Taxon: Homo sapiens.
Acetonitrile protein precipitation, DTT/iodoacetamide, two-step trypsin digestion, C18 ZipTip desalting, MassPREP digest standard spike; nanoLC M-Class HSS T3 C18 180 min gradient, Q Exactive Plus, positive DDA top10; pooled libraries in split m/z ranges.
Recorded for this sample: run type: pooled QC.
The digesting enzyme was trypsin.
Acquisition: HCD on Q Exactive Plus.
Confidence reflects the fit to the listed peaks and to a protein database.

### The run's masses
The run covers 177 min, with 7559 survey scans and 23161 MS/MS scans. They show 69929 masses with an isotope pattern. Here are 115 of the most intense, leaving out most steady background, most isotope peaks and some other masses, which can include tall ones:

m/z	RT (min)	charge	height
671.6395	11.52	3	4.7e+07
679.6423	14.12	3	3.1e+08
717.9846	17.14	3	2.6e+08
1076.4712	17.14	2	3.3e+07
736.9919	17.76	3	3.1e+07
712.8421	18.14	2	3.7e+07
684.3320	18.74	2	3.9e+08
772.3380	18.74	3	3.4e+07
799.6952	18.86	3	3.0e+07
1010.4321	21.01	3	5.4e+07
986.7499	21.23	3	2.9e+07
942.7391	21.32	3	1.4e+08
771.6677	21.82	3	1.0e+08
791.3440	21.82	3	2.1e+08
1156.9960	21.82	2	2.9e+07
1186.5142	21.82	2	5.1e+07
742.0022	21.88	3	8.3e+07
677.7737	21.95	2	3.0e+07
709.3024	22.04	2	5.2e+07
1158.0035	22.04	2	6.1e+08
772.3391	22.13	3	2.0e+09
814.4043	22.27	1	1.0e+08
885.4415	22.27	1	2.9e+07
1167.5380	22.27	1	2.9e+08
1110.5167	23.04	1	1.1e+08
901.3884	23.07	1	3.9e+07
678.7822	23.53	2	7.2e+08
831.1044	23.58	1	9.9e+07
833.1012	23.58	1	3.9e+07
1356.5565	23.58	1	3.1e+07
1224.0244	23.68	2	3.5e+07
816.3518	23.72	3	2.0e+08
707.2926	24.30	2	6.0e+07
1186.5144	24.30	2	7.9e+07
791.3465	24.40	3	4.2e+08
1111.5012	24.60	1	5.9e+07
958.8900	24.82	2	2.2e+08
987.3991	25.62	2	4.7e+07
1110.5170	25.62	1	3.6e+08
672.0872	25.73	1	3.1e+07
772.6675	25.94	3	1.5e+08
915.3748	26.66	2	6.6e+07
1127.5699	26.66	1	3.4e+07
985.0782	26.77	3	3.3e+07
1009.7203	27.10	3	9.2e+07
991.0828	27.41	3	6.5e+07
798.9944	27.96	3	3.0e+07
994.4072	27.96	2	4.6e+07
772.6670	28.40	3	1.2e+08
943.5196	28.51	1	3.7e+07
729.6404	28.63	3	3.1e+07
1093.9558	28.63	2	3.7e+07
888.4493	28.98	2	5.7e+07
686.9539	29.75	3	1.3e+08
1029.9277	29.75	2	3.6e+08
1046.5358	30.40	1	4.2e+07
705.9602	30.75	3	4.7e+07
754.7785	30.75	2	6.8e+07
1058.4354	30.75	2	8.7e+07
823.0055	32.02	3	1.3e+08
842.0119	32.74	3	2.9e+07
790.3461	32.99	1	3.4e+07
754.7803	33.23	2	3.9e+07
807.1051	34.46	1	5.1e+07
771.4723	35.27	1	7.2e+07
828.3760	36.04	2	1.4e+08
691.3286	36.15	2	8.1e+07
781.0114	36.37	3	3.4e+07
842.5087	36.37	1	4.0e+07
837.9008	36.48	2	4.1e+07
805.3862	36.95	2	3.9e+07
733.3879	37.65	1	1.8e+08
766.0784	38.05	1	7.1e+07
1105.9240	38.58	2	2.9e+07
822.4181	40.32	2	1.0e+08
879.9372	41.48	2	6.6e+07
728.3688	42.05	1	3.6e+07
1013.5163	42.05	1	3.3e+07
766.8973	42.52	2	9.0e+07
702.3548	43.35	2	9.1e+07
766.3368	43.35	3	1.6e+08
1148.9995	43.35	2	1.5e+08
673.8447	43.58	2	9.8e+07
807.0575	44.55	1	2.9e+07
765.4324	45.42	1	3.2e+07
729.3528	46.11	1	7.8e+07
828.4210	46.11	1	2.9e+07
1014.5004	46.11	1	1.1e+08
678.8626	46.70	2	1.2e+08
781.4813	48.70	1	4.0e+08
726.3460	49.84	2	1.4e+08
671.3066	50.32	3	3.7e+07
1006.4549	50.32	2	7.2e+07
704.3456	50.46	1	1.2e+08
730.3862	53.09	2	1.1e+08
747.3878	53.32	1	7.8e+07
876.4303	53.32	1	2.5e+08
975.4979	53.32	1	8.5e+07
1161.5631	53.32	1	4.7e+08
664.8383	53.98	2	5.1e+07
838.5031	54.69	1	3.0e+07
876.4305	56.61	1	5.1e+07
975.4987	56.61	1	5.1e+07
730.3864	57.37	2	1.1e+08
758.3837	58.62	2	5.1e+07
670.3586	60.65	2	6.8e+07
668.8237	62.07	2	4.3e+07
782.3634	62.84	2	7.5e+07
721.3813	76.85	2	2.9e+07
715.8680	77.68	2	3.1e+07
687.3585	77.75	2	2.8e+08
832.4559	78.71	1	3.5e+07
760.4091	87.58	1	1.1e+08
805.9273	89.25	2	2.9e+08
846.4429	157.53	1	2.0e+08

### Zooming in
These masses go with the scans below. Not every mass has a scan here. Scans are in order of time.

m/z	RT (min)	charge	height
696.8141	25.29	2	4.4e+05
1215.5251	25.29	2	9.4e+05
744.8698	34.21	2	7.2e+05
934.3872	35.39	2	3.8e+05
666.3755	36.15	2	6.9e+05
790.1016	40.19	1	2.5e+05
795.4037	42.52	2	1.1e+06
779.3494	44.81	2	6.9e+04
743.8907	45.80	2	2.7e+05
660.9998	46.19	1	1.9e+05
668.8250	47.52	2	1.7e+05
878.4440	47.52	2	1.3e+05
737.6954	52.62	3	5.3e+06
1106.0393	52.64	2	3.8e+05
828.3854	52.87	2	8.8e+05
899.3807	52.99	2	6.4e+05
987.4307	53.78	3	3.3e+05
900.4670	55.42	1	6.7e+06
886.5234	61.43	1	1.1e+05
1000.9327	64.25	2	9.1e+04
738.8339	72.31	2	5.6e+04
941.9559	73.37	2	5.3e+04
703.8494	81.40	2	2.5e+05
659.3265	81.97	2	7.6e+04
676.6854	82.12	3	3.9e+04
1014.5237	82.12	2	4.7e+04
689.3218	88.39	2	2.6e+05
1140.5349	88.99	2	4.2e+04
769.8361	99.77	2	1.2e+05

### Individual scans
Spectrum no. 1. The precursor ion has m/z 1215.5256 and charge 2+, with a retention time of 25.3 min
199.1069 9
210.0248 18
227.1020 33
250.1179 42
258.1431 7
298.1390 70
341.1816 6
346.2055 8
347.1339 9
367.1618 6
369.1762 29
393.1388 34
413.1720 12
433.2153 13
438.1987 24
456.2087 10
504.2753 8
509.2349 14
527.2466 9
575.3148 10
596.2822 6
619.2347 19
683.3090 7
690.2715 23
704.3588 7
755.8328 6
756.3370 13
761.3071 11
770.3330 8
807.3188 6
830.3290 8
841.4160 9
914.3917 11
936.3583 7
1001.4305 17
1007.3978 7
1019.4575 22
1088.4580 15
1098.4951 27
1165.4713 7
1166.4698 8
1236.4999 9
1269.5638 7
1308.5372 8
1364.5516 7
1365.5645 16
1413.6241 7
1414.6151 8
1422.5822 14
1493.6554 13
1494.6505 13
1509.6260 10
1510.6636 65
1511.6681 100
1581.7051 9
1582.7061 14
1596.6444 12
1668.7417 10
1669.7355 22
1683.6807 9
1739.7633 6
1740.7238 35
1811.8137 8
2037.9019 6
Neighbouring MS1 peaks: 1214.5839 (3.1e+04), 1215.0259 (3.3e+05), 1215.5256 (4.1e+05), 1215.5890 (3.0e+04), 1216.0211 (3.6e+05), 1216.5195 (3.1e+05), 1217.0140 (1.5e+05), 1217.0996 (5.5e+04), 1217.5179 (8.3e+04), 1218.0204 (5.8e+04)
Proposed peptide: AFGGSGGRGSSSGGGYSSGSSSYGSGGR, probability 0.90
Labelled peaks:
433.2153,y(5)
596.2822,y(6)
683.3090,y(7)
770.3330,y(8)
914.3917,y(10)
1001.4305,y(11)
1088.4580,y(12)
1308.5372,y(14)
1365.5645,y(15)
1422.5822,y(16)
1509.6260,y(17)
1596.6444,y(18)
1683.6807,y(19)
1740.7238,y(20)

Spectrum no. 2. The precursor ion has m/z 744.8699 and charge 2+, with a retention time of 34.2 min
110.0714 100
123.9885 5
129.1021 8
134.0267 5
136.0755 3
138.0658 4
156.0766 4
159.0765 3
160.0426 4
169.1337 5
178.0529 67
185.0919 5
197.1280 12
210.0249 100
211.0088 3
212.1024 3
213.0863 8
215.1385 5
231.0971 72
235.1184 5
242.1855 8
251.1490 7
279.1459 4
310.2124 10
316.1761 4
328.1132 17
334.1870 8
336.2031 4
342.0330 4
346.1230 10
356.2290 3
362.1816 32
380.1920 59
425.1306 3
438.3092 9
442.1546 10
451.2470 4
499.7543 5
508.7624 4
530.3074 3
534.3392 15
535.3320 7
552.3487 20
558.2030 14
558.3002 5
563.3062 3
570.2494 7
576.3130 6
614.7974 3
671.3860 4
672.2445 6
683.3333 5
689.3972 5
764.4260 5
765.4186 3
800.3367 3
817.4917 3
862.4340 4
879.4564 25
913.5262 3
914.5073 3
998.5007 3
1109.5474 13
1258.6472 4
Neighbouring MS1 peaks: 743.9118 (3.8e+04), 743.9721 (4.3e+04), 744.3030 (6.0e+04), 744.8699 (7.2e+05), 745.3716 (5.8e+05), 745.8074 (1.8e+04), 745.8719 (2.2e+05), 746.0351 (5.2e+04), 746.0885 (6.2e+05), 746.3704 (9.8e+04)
Proposed peptide: ELHPVLKNPDDPD, probability 0.99
Labelled peaks:
231.0971,y(2)
346.1230,y(3)
558.2030,y(5)
672.2445,y(6)
800.3367,y(7)
1109.5474,y(10)
380.1920,b(3)
576.3130,b(5)
689.3972,b(6)
817.4917,b(7)
1258.6472,b(11)
213.0863,y(2)-H2O
328.1132,y(3)-H2O
614.7974,y(11)-H2O^2
362.1816,b(3)-H2O
558.3002,b(5)-H2O
671.3860,b(6)-H2O
913.5262,b(8)-H2O
914.5073,b(8)-NH3
563.3062,b(10)-H2O^2
215.1385,a(2)
169.1337,int PV-CO
197.1280,int PV
212.1024,int NP
235.1184,int HP
242.1855,int LK
251.1490,int LH
310.2124,int PVL
334.1870,int HPV
356.2290,int LKN
438.3092,int PVLK
442.1546,int NPDD
552.3487,int PVLKN
110.0714,imm H

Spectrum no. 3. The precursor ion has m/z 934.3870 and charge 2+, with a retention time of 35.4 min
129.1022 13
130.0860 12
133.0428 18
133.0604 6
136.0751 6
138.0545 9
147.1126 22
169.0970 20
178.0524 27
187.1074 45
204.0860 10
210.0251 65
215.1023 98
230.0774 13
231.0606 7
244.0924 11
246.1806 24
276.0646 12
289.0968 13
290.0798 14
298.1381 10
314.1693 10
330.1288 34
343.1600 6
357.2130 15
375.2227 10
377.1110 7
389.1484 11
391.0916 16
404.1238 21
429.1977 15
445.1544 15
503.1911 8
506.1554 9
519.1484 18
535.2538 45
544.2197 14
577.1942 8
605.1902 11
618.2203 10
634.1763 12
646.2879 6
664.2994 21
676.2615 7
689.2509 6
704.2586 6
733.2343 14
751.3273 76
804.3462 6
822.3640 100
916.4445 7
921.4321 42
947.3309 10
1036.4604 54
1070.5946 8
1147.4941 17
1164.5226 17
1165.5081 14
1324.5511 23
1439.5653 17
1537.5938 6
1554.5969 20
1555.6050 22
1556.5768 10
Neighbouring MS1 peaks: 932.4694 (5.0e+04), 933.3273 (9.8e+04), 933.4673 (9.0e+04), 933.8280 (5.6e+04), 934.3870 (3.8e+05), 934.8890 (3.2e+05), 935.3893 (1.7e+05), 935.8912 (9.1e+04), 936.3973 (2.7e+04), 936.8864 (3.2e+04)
Proposed peptide: VDVDDC(+57.02)QDVASEC(+57.02)EVK, probability 0.99
Labelled peaks:
147.1126,y(1)
246.1806,y(2)
375.2227,y(3)
535.2538,y(4)
664.2994,y(5)
751.3273,y(6)
822.3640,y(7)
921.4321,y(8)
1036.4604,y(9)
1164.5226,y(10)
1324.5511,y(11)
1439.5653,y(12)
1554.5969,y(13)
215.1023,b(2)
314.1693,b(3)
429.1977,b(4)
544.2197,b(5)
704.2586,b(6)
947.3309,b(8)
129.1022,y(1)-H2O
130.0860,y(1)-NH3
357.2130,y(3)-H2O
646.2879,y(5)-H2O
804.3462,y(7)-H2O
1147.4941,y(10)-NH3
187.1074,a(2)
676.2615,a(6)
231.0606,int DD
244.0924,int QD
276.0646,int DC(+57.02)
289.0968,int C(+57.02)Q
290.0798,int EC(+57.02)
330.1288,int DVD
343.1600,int QDV
377.1110,int SEC(+57.02)
389.1484,int C(+57.02)EV
391.0916,int DDC(+57.02)
404.1238,int DC(+57.02)Q
445.1544,int DVDD
503.1911,int C(+57.02)QDV
506.1554,int SEC(+57.02)E
519.1484,int DDC(+57.02)Q
133.0428,imm C(cam)
1555.6050,y(13) M+1

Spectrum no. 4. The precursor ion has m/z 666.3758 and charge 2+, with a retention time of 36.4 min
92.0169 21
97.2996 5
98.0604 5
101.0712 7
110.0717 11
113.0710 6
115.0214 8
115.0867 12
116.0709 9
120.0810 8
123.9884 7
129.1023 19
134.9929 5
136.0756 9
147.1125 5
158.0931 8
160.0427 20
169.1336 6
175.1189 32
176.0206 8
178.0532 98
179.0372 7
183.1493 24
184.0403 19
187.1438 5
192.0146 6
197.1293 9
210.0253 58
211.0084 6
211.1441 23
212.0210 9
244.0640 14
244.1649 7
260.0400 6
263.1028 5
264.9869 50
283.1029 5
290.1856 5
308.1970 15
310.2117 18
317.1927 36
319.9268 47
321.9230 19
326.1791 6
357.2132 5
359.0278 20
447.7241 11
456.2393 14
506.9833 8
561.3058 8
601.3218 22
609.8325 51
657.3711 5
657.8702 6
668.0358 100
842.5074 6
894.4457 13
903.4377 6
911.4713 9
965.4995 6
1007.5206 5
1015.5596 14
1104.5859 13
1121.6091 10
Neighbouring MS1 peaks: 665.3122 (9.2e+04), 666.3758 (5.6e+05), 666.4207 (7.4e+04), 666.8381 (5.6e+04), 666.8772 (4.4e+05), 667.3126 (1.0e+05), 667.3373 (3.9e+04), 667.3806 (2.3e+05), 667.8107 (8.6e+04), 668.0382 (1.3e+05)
Proposed peptide: LPPLPPREDAAR, probability 0.99
Labelled peaks:
175.1189,y(1)
317.1927,y(3)
911.4713,y(8)
456.2393,y(8)^2
1121.6091,y(10)
561.3058,y(10)^2
609.8325,y(11)^2
211.1441,b(2)
308.1970,b(3)
1015.5596,b(9)
158.0931,y(1)-NH3
894.4457,y(8)-NH3
447.7241,y(8)-NH3^2
1007.5206,y(9)-NH3
1104.5859,y(10)-NH3
601.3218,y(11)-NH3^2
290.1856,b(3)-H2O
183.1493,a(2)
657.3711,p-H2O^2
657.8702,p-NH3^2

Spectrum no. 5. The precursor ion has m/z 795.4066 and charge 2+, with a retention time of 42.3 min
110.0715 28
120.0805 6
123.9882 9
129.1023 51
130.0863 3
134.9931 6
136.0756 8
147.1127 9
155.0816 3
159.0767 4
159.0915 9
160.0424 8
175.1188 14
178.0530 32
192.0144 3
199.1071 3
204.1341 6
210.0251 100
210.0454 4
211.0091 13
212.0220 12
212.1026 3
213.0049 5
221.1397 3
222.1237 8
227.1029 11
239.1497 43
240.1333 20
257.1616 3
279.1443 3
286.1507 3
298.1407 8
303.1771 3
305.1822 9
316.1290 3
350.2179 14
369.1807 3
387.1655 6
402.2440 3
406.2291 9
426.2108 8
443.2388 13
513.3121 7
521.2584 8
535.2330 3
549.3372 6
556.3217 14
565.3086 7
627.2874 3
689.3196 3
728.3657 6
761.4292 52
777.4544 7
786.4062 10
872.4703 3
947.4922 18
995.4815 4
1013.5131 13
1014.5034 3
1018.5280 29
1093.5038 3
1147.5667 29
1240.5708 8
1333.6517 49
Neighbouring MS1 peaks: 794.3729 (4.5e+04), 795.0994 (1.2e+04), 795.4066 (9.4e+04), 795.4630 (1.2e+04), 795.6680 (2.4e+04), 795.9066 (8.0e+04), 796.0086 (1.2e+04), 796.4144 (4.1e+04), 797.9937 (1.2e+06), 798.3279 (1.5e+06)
Proposed peptide: QKWEAE(+57.02)PVYVQR, probability 0.90
Labelled peaks:
175.1188,y(1)
303.1771,y(2)
402.2440,y(3)
565.3086,y(4)
761.4292,y(6)
947.4922,y(7)
1018.5280,y(8)
1147.5667,y(9)
1333.6517,y(10)
257.1616,b(2)
443.2388,b(3)
286.1507,y(2)-NH3
239.1497,b(2)-H2O
240.1333,b(2)-NH3
426.2108,b(3)-NH3
786.4062,p-H2O^2
316.1290,int WE
387.1655,int WEA
136.0756,imm Y
159.0915,imm W

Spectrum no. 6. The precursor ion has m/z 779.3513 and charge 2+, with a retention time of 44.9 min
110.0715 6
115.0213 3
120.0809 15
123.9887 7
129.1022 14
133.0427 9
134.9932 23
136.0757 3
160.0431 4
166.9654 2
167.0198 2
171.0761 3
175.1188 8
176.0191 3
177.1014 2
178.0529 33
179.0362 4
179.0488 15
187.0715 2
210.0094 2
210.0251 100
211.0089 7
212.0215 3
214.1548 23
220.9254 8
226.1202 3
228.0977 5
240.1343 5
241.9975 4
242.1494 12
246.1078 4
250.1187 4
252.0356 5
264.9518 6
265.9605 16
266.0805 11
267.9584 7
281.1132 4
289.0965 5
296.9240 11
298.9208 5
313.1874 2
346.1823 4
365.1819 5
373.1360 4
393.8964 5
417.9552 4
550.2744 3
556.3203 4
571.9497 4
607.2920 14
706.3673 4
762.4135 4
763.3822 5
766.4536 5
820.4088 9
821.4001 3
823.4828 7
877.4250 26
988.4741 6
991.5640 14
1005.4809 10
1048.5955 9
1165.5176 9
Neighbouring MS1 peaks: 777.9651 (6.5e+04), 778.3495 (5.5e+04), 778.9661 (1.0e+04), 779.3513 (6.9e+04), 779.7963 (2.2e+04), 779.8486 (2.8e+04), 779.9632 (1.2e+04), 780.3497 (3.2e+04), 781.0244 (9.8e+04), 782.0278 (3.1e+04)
Proposed peptide: TSGFC(+57.02)QGGGVGGFGGGR, probability 0.90
Labelled peaks:
175.1188,y(1)
346.1823,y(4)
550.2744,y(6)
607.2920,y(7)
706.3673,y(8)
763.3822,y(9)
820.4088,y(10)
877.4250,y(11)
1005.4809,y(12)
1165.5176,y(13)
246.1078,b(3)
171.0761,b(2)-H2O
228.0977,b(3)-H2O
120.0809,imm F
133.0427,imm C(cam)

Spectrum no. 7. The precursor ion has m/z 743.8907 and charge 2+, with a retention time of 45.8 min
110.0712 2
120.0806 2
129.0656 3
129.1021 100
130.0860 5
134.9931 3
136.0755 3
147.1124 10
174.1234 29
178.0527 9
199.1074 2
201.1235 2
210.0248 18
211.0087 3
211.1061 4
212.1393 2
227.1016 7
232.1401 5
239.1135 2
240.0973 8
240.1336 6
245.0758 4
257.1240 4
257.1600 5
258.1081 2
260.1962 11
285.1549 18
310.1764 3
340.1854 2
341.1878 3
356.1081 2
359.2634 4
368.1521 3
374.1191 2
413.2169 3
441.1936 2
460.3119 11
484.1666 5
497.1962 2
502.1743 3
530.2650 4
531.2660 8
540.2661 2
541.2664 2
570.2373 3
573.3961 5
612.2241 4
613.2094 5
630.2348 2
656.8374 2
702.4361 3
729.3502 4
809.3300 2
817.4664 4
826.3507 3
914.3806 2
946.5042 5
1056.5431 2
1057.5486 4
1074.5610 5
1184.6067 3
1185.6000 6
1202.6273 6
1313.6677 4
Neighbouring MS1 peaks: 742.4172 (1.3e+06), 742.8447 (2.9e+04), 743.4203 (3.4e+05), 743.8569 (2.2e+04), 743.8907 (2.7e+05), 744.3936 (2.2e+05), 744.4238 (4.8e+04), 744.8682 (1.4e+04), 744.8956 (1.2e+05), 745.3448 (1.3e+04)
Proposed peptide: (+57.02)-VQQQEDEITVLK, probability 0.70 / none of these, probability 0.30
Labelled peaks:
147.1124,y(1)
260.1962,y(2)
359.2634,y(3)
460.3119,y(4)
573.3961,y(5)
702.4361,y(6)
817.4664,y(7)
946.5042,y(8)
1074.5610,y(9)
1202.6273,y(10)
285.1549,b(2)
413.2169,b(3)
541.2664,b(4)
914.3806,b(7)
130.0860,y(1)-NH3
1056.5431,y(9)-H2O
1057.5486,y(9)-NH3
1184.6067,y(10)-H2O
1185.6000,y(10)-NH3
1313.6677,y(11)-NH3
656.8374,y(11)-H2O^2
129.1021,a(1)
257.1600,a(2)
201.1235,int TV
240.0973,int QE-H2O
245.0758,int ED
257.1240,int QQ
258.1081,int QE
356.1081,int EDE-H2O
374.1191,int EDE
502.1743,int QEDE

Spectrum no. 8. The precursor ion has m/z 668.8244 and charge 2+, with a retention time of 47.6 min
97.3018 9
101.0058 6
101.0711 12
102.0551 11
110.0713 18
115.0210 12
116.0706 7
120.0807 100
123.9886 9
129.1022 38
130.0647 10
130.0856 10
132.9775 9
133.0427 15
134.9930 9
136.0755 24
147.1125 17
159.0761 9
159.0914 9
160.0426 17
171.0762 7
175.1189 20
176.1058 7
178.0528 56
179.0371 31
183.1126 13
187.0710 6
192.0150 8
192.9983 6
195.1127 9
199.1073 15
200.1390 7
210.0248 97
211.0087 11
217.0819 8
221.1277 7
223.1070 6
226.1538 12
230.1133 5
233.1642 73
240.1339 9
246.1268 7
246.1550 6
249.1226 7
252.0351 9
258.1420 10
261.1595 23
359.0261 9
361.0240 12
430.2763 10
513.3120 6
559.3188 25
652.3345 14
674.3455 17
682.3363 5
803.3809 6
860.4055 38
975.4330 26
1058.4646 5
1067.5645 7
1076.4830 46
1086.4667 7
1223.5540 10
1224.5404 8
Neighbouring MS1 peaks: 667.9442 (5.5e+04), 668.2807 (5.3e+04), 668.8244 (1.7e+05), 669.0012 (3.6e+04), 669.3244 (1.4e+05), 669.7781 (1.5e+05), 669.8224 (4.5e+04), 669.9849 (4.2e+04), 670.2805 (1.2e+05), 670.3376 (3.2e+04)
Proposed peptide: IFTDGEDEALAR, probability 0.99
Labelled peaks:
175.1189,y(1)
246.1550,y(2)
430.2763,y(4)
559.3188,y(5)
674.3455,y(6)
803.3809,y(7)
860.4055,y(8)
975.4330,y(9)
1076.4830,y(10)
1223.5540,y(11)
261.1595,b(2)
1058.4646,y(10)-H2O
233.1642,a(2)
102.0551,imm E
120.0807,imm F

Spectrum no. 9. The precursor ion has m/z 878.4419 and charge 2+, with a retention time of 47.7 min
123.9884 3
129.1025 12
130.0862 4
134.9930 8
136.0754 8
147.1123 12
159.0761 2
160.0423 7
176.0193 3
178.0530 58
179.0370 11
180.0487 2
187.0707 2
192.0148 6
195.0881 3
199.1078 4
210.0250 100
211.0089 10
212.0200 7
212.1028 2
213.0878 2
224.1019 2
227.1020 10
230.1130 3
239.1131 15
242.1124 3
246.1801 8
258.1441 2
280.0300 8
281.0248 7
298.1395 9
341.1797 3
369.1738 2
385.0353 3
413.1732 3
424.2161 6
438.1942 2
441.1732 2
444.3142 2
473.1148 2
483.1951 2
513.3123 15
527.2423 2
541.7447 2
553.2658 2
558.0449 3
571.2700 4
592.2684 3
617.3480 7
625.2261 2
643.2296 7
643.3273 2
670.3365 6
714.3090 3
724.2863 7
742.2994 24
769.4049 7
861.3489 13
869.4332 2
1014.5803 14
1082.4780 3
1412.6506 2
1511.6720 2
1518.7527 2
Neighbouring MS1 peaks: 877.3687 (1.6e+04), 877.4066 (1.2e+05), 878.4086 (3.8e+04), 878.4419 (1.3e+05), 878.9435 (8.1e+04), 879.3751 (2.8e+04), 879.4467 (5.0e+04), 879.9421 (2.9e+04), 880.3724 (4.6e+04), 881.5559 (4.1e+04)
Proposed peptide: HTSDSDVPSGVTEVVVK, probability 0.99
Labelled peaks:
147.1123,y(1)
246.1801,y(2)
444.3142,y(4)
1014.5803,y(10)
239.1131,b(2)
441.1732,b(4)
643.2296,b(6)
742.2994,b(7)
1082.4780,b(11)
541.7447,b(11)^2
592.2684,b(12)^2
129.1025,y(1)-H2O
130.0862,y(1)-NH3
625.2261,b(6)-H2O
724.2863,b(7)-H2O
483.1951,b(10)-H2O^2
869.4332,p-H2O^2
224.1019,int PSG-H2O
242.1124,int PSG
258.1441,int GVT
341.1797,int VPSG
571.2700,int PSGVTE

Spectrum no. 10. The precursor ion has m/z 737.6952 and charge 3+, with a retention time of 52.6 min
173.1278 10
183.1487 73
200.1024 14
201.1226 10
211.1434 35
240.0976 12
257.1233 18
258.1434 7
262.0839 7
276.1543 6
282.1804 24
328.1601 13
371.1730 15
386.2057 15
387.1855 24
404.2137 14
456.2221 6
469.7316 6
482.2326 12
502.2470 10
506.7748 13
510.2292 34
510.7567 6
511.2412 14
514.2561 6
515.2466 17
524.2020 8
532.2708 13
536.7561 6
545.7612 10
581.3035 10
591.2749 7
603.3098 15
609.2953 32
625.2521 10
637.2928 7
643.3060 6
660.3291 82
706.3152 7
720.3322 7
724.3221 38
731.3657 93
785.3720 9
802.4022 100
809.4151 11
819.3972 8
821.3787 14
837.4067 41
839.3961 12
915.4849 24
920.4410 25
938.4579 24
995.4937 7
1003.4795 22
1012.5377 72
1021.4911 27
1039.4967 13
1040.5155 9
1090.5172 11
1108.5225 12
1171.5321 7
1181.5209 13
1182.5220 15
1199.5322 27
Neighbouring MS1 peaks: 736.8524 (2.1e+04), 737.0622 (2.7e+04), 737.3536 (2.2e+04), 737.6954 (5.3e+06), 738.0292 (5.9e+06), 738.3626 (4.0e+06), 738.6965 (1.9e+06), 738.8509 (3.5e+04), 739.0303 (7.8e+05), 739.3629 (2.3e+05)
Proposed peptide: VTGDHVDLTTC(+57.02)PLAAGAQQEK, probability 0.99
Labelled peaks:
276.1543,y(2)
404.2137,y(3)
532.2708,y(4)
603.3098,y(5)
660.3291,y(6)
731.3657,y(7)
802.4022,y(8)
915.4849,y(9)
1012.5377,y(10)
506.7748,y(10)^2
201.1226,b(2)
258.1434,b(3)
510.2292,b(5)
609.2953,b(6)
724.3221,b(7)
837.4067,b(8)
938.4579,b(9)
469.7316,b(9)^2
1039.4967,b(10)
1199.5322,b(11)
386.2057,y(3)-H2O
387.1855,y(3)-NH3
514.2561,y(4)-H2O
515.2466,y(4)-NH3
643.3060,y(6)-NH3
785.3720,y(8)-NH3
706.3152,b(7)-H2O
819.3972,b(8)-H2O
920.4410,b(9)-H2O
1021.4911,b(10)-H2O
1181.5209,b(11)-H2O
173.1278,a(2)
482.2326,a(5)
581.3035,a(6)
809.4151,a(8)
1171.5321,a(11)
183.1487,int PL-CO
200.1024,int AQ
211.1434,int PL
257.1233,int QQ
262.0839,int TC(+57.02)
282.1804,int PLA
328.1601,int AQQ
371.1730,int C(+57.02)PL
1182.5220,b(11)-H2O M+1

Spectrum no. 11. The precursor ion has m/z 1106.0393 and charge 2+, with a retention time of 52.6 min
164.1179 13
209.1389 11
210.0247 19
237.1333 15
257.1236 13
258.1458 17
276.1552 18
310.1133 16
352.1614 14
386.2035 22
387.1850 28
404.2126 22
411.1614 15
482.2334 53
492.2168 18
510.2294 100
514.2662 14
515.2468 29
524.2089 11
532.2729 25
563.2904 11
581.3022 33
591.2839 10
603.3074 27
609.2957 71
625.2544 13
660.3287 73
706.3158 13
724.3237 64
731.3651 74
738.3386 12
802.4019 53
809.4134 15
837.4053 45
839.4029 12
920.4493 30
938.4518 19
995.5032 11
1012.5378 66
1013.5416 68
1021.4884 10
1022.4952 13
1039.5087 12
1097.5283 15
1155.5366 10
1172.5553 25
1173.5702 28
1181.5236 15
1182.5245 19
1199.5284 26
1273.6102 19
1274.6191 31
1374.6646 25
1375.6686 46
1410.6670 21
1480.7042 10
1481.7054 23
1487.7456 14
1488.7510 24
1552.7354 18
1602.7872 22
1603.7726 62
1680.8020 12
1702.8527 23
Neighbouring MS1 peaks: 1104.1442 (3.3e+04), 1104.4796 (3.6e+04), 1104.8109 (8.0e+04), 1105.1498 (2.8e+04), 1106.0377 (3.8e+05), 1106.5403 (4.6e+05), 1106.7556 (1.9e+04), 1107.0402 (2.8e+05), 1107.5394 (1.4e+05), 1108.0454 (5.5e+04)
The same neutral mass as scan 10, in a different charge state and at about the same time. Recurring here: scan 10's y(2), y(3), y(4), y(5), y(6), y(7), y(8) and y(10).
Proposed peptide: VTGDHVDLTTC(+57.02)PLAAGAQQEK, probability 0.99
Labelled peaks:
276.1552,y(2)
404.2126,y(3)
532.2729,y(4)
603.3074,y(5)
660.3287,y(6)
731.3651,y(7)
802.4019,y(8)
1012.5378,y(10)
1273.6102,y(12)
1374.6646,y(13)
1487.7456,y(14)
1602.7872,y(15)
258.1458,b(3)
510.2294,b(5)
609.2957,b(6)
724.3237,b(7)
837.4053,b(8)
938.4518,b(9)
1039.5087,b(10)
1199.5284,b(11)
1480.7042,b(14)
386.2035,y(3)-H2O
387.1850,y(3)-NH3
514.2662,y(4)-H2O
515.2468,y(4)-NH3
995.5032,y(10)-NH3
1155.5366,y(11)-NH3
492.2168,b(5)-H2O
591.2839,b(6)-H2O
706.3158,b(7)-H2O
920.4493,b(9)-H2O
1021.4884,b(10)-H2O
1181.5236,b(11)-H2O
482.2334,a(5)
581.3022,a(6)
809.4134,a(8)
1097.5283,p-NH3^2
209.1389,int HV-CO
237.1333,int HV
257.1236,int QQ
310.1133,int GDH
352.1614,int DHV
411.1614,int TGDH
1013.5416,y(10) M+1
1182.5245,b(11)-H2O M+1
1488.7510,y(14) M+1

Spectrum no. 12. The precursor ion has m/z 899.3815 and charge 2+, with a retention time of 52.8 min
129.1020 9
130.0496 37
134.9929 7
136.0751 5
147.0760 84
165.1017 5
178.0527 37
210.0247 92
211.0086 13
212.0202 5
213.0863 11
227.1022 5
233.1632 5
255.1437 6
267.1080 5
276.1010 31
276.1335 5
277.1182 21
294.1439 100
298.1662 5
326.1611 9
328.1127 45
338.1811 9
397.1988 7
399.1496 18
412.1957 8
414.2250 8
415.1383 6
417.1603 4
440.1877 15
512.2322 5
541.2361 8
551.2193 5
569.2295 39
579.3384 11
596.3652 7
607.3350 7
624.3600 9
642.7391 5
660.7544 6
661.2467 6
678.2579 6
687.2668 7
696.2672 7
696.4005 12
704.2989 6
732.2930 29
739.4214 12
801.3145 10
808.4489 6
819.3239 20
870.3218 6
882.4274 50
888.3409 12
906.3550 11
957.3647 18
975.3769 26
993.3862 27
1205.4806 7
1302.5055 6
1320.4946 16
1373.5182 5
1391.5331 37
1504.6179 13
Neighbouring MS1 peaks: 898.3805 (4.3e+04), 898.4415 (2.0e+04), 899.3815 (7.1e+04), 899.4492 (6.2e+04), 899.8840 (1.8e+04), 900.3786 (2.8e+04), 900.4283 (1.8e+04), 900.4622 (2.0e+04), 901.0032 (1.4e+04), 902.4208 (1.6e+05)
Proposed peptide: SGSAHEYSSSPDDAIFQ, probability 0.99
Labelled peaks:
147.0760,y(1)
294.1439,y(2)
440.1877,b(5)
569.2295,b(6)
732.2930,b(7)
819.3239,b(8)
906.3550,b(9)
993.3862,b(10)
1320.4946,b(13)
660.7544,b(13)^2
1391.5331,b(14)
696.2672,b(14)^2
1504.6179,b(15)
130.0496,y(1)-NH3
276.1335,y(2)-H2O
277.1182,y(2)-NH3
551.2193,b(6)-H2O
801.3145,b(8)-H2O
888.3409,b(9)-H2O
975.3769,b(10)-H2O
1373.5182,b(14)-H2O
687.2668,b(14)-H2O^2
412.1957,a(5)
541.2361,a(6)
704.2989,a(7)
213.0863,int PD
267.1080,int HE
328.1127,int PDD
399.1496,int PDDA
512.2322,int PDDAI
136.0751,imm Y

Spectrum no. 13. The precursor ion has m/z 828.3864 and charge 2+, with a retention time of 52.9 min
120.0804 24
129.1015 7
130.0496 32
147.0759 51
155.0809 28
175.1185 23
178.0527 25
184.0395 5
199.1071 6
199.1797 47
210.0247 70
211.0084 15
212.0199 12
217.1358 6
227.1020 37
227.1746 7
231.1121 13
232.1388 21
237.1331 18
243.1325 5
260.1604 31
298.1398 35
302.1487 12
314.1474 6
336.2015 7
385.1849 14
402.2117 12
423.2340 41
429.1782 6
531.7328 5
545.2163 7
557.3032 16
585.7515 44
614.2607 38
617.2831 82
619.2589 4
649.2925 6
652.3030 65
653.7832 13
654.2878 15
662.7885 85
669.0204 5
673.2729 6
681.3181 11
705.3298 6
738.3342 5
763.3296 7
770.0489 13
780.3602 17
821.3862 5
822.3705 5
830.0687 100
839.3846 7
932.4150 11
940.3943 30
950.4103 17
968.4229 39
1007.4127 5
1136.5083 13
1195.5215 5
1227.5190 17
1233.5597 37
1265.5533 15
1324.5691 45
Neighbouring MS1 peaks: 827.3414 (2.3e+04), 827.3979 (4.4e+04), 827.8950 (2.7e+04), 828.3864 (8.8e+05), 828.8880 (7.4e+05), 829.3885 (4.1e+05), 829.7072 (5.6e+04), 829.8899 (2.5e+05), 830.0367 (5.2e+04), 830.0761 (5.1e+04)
Proposed peptide: VHVSEEGTEPEAMLQ, probability 0.99
Labelled peaks:
147.0759,y(1)
260.1604,y(2)
237.1331,b(2)
336.2015,b(3)
423.2340,b(4)
681.3181,b(6)
738.3342,b(7)
839.3846,b(8)
968.4229,b(9)
1265.5533,b(12)
130.0496,y(1)-NH3
243.1325,y(2)-NH3
821.3862,b(8)-H2O
950.4103,b(9)-H2O

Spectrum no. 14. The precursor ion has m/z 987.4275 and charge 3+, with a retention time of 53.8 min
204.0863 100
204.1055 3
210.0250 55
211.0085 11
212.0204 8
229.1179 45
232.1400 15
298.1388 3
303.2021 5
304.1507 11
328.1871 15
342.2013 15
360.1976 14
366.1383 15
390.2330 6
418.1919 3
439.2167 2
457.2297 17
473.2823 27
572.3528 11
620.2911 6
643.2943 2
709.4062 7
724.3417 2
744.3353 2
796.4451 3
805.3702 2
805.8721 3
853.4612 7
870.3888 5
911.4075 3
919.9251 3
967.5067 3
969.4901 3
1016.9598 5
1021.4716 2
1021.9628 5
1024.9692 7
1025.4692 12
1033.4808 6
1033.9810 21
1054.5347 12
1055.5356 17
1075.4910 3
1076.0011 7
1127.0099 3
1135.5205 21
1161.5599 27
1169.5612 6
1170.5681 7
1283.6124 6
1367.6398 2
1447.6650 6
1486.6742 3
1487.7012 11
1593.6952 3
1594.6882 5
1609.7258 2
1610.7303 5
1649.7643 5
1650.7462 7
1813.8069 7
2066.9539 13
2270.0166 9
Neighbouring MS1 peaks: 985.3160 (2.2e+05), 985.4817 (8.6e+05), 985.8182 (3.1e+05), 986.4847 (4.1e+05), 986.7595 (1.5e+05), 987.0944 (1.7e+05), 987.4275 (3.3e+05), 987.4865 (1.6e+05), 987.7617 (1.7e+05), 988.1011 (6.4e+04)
Proposed peptide: unassigned

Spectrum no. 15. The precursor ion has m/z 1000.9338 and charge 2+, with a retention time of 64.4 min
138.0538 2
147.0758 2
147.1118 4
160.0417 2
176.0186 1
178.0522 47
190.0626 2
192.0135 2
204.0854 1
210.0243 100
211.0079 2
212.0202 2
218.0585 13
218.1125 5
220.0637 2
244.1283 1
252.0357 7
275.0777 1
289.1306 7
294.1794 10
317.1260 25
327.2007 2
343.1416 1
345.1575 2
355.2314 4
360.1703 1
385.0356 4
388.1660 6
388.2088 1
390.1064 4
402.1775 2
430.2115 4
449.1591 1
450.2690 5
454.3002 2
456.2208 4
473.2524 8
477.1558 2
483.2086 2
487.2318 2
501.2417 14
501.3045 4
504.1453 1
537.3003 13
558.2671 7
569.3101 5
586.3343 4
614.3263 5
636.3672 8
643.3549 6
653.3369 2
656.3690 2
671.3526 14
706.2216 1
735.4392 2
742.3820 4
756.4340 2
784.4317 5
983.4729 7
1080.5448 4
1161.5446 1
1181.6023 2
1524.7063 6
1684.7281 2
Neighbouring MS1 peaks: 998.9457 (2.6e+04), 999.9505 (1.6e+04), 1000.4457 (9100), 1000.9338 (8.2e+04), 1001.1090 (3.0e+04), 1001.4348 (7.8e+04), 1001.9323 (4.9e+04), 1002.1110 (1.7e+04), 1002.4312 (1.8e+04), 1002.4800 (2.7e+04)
Proposed peptide: C(+57.02)GVC(+57.02)GGDNTGC(+57.02)QVVSGVFK, probability 0.99
Labelled peaks:
147.1118,y(1)
294.1794,y(2)
450.2690,y(4)
537.3003,y(5)
636.3672,y(6)
735.4392,y(7)
1080.5448,y(10)
1181.6023,y(11)
1524.7063,y(15)
1684.7281,y(16)
218.0585,b(2)
317.1260,b(3)
477.1558,b(4)
706.2216,b(7)
190.0626,a(2)
289.1306,a(3)
449.1591,a(4)
244.1283,int VSG
275.0777,int C(+57.02)GG
327.2007,int QVV
388.1660,int C(+57.02)QV
390.1064,int C(+57.02)GGD
487.2318,int C(+57.02)QVV

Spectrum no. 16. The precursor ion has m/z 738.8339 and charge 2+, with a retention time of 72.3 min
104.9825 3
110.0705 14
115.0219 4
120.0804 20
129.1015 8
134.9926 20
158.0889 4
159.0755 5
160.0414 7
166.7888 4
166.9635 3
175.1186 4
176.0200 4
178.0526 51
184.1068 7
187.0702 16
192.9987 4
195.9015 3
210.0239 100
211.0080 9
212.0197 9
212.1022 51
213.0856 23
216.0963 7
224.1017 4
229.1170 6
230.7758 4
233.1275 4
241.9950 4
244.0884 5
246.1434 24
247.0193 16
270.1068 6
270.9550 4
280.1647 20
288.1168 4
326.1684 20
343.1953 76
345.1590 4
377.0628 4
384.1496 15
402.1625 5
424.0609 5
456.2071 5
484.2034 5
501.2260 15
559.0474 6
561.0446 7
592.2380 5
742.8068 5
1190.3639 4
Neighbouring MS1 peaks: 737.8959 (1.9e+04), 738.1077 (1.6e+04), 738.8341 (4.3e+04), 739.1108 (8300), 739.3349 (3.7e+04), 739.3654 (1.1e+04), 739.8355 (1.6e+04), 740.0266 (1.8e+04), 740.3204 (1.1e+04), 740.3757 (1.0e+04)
Proposed peptide: DATNVGDEGGFAPNI, probability 0.90
Labelled peaks:
246.1434,y(2)
343.1953,y(3)
187.0702,b(2)
288.1168,b(3)
402.1625,b(4)
501.2260,b(5)
229.1170,y(2)-NH3
326.1684,y(3)-NH3
270.1068,b(3)-H2O
384.1496,b(4)-H2O
484.2034,b(5)-NH3
159.0755,a(2)
120.0804,imm F

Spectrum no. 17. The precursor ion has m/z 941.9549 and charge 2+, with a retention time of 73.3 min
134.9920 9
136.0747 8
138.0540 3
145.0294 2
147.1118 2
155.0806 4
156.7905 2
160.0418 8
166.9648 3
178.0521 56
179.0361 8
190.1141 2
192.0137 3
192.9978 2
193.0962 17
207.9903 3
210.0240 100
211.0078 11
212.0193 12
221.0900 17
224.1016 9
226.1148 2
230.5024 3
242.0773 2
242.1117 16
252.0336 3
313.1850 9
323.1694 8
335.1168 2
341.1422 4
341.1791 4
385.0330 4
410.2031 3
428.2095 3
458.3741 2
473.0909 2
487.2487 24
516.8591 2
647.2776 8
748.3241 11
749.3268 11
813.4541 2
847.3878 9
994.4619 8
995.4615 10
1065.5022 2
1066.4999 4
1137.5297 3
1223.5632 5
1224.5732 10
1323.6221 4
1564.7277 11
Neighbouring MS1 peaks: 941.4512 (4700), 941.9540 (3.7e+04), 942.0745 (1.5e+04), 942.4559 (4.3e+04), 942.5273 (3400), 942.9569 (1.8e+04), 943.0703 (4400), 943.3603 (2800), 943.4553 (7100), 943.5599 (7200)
Proposed peptide: GYVPGSVSAAFVTC(+57.02)PNEK, probability 0.99
Labelled peaks:
147.1118,y(1)
487.2487,y(4)
647.2776,y(5)
748.3241,y(6)
847.3878,y(7)
994.4619,y(8)
1065.5022,y(9)
1223.5632,y(11)
221.0900,b(2)
193.0962,a(2)
224.1016,int PGS-H2O
242.1117,int PGS
341.1422,int PNE
341.1791,int VPGS
428.2095,int PGSVS
136.0747,imm Y

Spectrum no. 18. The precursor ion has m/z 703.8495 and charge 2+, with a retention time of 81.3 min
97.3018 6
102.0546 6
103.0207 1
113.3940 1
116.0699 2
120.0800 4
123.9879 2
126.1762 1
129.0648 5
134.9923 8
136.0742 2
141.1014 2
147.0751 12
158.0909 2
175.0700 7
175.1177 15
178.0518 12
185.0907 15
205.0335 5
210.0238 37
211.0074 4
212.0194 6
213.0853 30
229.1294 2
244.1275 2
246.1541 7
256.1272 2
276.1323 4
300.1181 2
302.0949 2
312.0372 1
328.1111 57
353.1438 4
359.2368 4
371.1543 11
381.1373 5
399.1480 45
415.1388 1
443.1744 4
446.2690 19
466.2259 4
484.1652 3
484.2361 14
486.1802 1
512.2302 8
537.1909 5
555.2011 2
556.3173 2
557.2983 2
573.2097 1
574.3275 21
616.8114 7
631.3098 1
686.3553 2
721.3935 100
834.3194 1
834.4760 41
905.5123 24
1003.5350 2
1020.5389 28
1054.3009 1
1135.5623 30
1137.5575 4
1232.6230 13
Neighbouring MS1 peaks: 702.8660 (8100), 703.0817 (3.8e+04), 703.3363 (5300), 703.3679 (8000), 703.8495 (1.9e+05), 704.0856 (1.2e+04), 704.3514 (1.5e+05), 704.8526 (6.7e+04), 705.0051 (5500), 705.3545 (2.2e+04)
Proposed peptide: SSPDDAIFQSLAR, probability 0.99
Labelled peaks:
175.1177,y(1)
246.1541,y(2)
359.2368,y(3)
446.2690,y(4)
574.3275,y(5)
721.3935,y(6)
834.4760,y(7)
905.5123,y(8)
1020.5389,y(9)
1135.5623,y(10)
1232.6230,y(11)
616.8114,y(11)^2
175.0700,b(2)
573.2097,b(6)
158.0909,y(1)-NH3
229.1294,y(2)-NH3
556.3173,y(5)-H2O
557.2983,y(5)-NH3
484.1652,b(5)-H2O
555.2011,b(6)-H2O
147.0751,a(2)
244.1275,a(3)
185.0907,int SP
213.0853,int PD
276.1323,int FQ
300.1181,int SPD
302.0949,int DDA
328.1111,int PDD
399.1480,int PDDA
512.2302,int PDDAI
120.0800,imm F

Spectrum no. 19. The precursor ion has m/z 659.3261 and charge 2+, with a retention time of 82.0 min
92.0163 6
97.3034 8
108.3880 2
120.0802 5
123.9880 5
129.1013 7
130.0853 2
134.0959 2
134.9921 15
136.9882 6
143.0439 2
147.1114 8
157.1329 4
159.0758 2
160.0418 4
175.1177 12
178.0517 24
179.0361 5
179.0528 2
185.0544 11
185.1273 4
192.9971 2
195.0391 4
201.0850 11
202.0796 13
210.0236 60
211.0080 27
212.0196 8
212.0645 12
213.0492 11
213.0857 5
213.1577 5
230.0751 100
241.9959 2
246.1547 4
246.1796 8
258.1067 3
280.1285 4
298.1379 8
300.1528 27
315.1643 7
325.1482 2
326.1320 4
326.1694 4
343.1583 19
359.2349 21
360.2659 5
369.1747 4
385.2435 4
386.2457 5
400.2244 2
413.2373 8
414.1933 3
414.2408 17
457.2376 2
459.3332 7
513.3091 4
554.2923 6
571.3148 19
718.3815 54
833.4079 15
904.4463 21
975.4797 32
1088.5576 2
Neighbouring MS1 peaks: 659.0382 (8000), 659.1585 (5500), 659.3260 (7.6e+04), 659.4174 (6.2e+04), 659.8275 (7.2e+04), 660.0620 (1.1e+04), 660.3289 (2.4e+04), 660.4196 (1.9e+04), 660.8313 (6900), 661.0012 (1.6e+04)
Proposed peptide: DNIAADFPDLAR, probability 0.99
Labelled peaks:
175.1177,y(1)
246.1547,y(2)
359.2349,y(3)
571.3148,y(5)
718.3815,y(6)
833.4079,y(7)
904.4463,y(8)
975.4797,y(9)
1088.5576,y(10)
230.0751,b(2)
343.1583,b(3)
414.1933,b(4)
457.2376,y(4)-NH3
554.2923,y(5)-NH3
212.0645,b(2)-H2O
213.0492,b(2)-NH3
325.1482,b(3)-H2O
326.1320,b(3)-NH3
202.0796,a(2)
315.1643,a(3)
157.1329,int IA-CO
185.1273,int IA
213.0857,int PD
258.1067,int AAD
300.1528,int DLA
326.1694,int PDL
120.0802,imm F

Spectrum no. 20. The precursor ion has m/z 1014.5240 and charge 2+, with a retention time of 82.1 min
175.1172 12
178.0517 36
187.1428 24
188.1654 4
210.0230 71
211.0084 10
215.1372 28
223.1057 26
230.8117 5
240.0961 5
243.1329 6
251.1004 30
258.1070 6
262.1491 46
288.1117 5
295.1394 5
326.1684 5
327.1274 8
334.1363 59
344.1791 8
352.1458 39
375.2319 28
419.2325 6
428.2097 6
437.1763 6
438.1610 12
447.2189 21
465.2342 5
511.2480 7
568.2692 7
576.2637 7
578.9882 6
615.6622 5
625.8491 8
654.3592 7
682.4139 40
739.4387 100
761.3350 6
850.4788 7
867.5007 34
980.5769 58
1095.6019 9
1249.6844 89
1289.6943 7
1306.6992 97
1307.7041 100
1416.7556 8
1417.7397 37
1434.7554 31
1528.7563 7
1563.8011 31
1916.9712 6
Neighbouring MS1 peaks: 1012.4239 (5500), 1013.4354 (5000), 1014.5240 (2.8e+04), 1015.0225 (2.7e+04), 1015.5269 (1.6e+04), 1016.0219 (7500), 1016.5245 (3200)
Proposed peptide: SYTLEQGPGDLQGPPIISR, probability 0.99
Labelled peaks:
175.1172,y(1)
262.1491,y(2)
375.2319,y(3)
682.4139,y(6)
739.4387,y(7)
867.5007,y(8)
980.5769,y(9)
1095.6019,y(10)
1249.6844,y(12)
1306.6992,y(13)
1434.7554,y(14)
1563.8011,y(15)
251.1004,b(2)
352.1458,b(3)
465.2342,b(4)
850.4788,y(8)-NH3
1416.7556,y(14)-H2O
1417.7397,y(14)-NH3
334.1363,b(3)-H2O
447.2189,b(4)-H2O
576.2637,b(5)-H2O
761.3350,b(7)-H2O
223.1057,a(2)
187.1428,int TL-CO
215.1372,int TL
240.0961,int EQ-H2O
243.1329,int LE
258.1070,int EQ
326.1684,int TLE-H2O
327.1274,int GPGD
344.1791,int TLE
428.2097,int LEQG
511.2480,int PGDLQ
568.2692,int PGDLQG
1307.7041,y(13) M+1

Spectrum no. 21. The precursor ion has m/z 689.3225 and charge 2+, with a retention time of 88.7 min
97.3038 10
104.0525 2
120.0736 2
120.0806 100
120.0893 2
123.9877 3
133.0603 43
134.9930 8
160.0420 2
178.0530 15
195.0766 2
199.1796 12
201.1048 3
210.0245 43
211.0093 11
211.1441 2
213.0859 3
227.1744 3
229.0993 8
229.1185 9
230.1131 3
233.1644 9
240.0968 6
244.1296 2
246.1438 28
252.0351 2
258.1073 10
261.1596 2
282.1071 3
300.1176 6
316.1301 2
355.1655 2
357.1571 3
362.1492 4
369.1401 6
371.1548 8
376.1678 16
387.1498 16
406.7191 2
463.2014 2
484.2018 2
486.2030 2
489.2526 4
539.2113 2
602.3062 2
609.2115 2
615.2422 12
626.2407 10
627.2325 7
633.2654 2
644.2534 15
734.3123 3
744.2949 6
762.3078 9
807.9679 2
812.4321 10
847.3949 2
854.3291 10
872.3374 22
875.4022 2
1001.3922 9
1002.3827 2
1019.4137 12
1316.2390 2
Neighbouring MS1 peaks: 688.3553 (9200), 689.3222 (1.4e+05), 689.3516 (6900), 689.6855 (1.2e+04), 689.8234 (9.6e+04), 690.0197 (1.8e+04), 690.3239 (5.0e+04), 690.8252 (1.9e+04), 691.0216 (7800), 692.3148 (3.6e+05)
Proposed peptide: QEPSDSPMFIIN, probability 0.99
Labelled peaks:
133.0603,y(1)
246.1438,y(2)
258.1073,b(2)
355.1655,b(3)
644.2534,b(6)
872.3374,b(8)
1019.4137,b(9)
229.1185,y(2)-NH3
240.0968,b(2)-H2O
539.2113,b(5)-H2O
626.2407,b(6)-H2O
627.2325,b(6)-NH3
854.3291,b(8)-H2O
1001.3922,b(9)-H2O
1002.3827,b(9)-NH3
230.1131,a(2)
199.1796,int II-CO
201.1048,int PM-CO
227.1744,int II
229.0993,int PM
233.1644,int FI-CO
261.1596,int FI
282.1071,int PSD-H2O
300.1176,int PSD
316.1301,int SPM
376.1678,int PMF
387.1498,int PSDS
463.2014,int SPMF
484.2018,int PSDSP
489.2526,int PMFI
615.2422,int PSDSPM
104.0525,imm M
120.0806,imm F

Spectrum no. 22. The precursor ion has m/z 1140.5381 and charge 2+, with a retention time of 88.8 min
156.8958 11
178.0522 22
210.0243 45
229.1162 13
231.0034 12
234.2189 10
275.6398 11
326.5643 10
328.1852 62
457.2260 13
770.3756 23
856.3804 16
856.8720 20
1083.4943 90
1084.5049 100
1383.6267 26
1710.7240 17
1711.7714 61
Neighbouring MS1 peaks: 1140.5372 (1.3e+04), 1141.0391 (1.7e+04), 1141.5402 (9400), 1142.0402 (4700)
Proposed peptide: DLVVAAQNFFC(+57.02)AGC(+57.02)GTPVEPK, probability 0.60 / none of these, probability 0.40
Labelled peaks:
856.3804,y(15)^2
229.1162,b(2)
328.1852,b(3)
1711.7714,b(16)

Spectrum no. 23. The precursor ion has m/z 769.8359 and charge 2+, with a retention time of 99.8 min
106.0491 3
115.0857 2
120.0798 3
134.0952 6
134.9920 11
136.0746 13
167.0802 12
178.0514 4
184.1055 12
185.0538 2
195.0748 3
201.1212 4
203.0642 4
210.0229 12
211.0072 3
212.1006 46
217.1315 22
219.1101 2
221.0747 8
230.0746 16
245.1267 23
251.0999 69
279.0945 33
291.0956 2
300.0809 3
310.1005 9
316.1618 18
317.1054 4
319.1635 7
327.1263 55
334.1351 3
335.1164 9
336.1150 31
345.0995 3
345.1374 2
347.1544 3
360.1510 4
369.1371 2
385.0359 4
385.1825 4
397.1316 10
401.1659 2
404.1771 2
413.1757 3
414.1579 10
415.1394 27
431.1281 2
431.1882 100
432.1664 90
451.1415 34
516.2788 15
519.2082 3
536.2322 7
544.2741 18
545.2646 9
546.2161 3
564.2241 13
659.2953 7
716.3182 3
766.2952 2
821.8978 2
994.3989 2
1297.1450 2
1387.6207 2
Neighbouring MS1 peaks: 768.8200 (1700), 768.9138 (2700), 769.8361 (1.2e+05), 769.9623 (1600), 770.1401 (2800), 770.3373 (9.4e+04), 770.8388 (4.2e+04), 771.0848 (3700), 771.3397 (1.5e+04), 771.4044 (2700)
Proposed peptide: DYGDLPFADIPNDS, probability 0.99
Labelled peaks:
106.0491,y(1)
221.0747,y(2)
335.1164,y(3)
432.1664,y(4)
279.0945,b(2)
336.1150,b(3)
451.1415,b(4)
564.2241,b(5)
994.3989,b(9)
203.0642,y(2)-H2O
317.1054,y(3)-H2O
414.1579,y(4)-H2O
415.1394,y(4)-NH3
546.2161,b(5)-H2O
251.0999,a(2)
536.2322,a(5)
184.1055,int PN-CO
212.1006,int PN
217.1315,int PF-CO
219.1101,int FA
230.0746,int ND
245.1267,int PF
316.1618,int PFA
327.1263,int PND
334.1351,int FAD
431.1882,int PFAD
544.2741,int PFADI
120.0798,imm F
136.0746,imm Y

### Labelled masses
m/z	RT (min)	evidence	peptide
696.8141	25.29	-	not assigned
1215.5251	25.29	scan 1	AFGGSGGRGSSSGGGYSSGSSSYGSGGR
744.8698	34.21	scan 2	ELHPVLKNPDDPD
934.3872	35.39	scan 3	VDVDDC(+57.02)QDVASEC(+57.02)EVK
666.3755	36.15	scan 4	LPPLPPREDAAR
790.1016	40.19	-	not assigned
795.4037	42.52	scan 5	QKWEAE(+57.02)PVYVQR
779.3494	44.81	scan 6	TSGFC(+57.02)QGGGVGGFGGGR
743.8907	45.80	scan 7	(+57.02)-VQQQEDEITVLK (uncertain)
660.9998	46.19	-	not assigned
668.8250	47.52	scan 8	IFTDGEDEALAR
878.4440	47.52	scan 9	HTSDSDVPSGVTEVVVK
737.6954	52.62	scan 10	VTGDHVDLTTC(+57.02)PLAAGAQQEK
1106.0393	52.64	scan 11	VTGDHVDLTTC(+57.02)PLAAGAQQEK
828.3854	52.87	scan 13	VHVSEEGTEPEAMLQ
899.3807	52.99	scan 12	SGSAHEYSSSPDDAIFQ
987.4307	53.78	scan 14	not assigned
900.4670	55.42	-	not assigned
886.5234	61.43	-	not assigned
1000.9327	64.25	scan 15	C(+57.02)GVC(+57.02)GGDNTGC(+57.02)QVVSGVFK
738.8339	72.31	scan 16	DATNVGDEGGFAPNI
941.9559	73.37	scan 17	GYVPGSVSAAFVTC(+57.02)PNEK
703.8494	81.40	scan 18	SSPDDAIFQSLAR
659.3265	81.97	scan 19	DNIAADFPDLAR
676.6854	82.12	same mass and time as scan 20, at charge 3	SYTLEQGPGDLQGPPIISR
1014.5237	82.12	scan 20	SYTLEQGPGDLQGPPIISR
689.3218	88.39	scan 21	QEPSDSPMFIIN
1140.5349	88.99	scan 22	DLVVAAQNFFC(+57.02)AGC(+57.02)GTPVEPK (uncertain)
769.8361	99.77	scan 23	DYGDLPFADIPNDS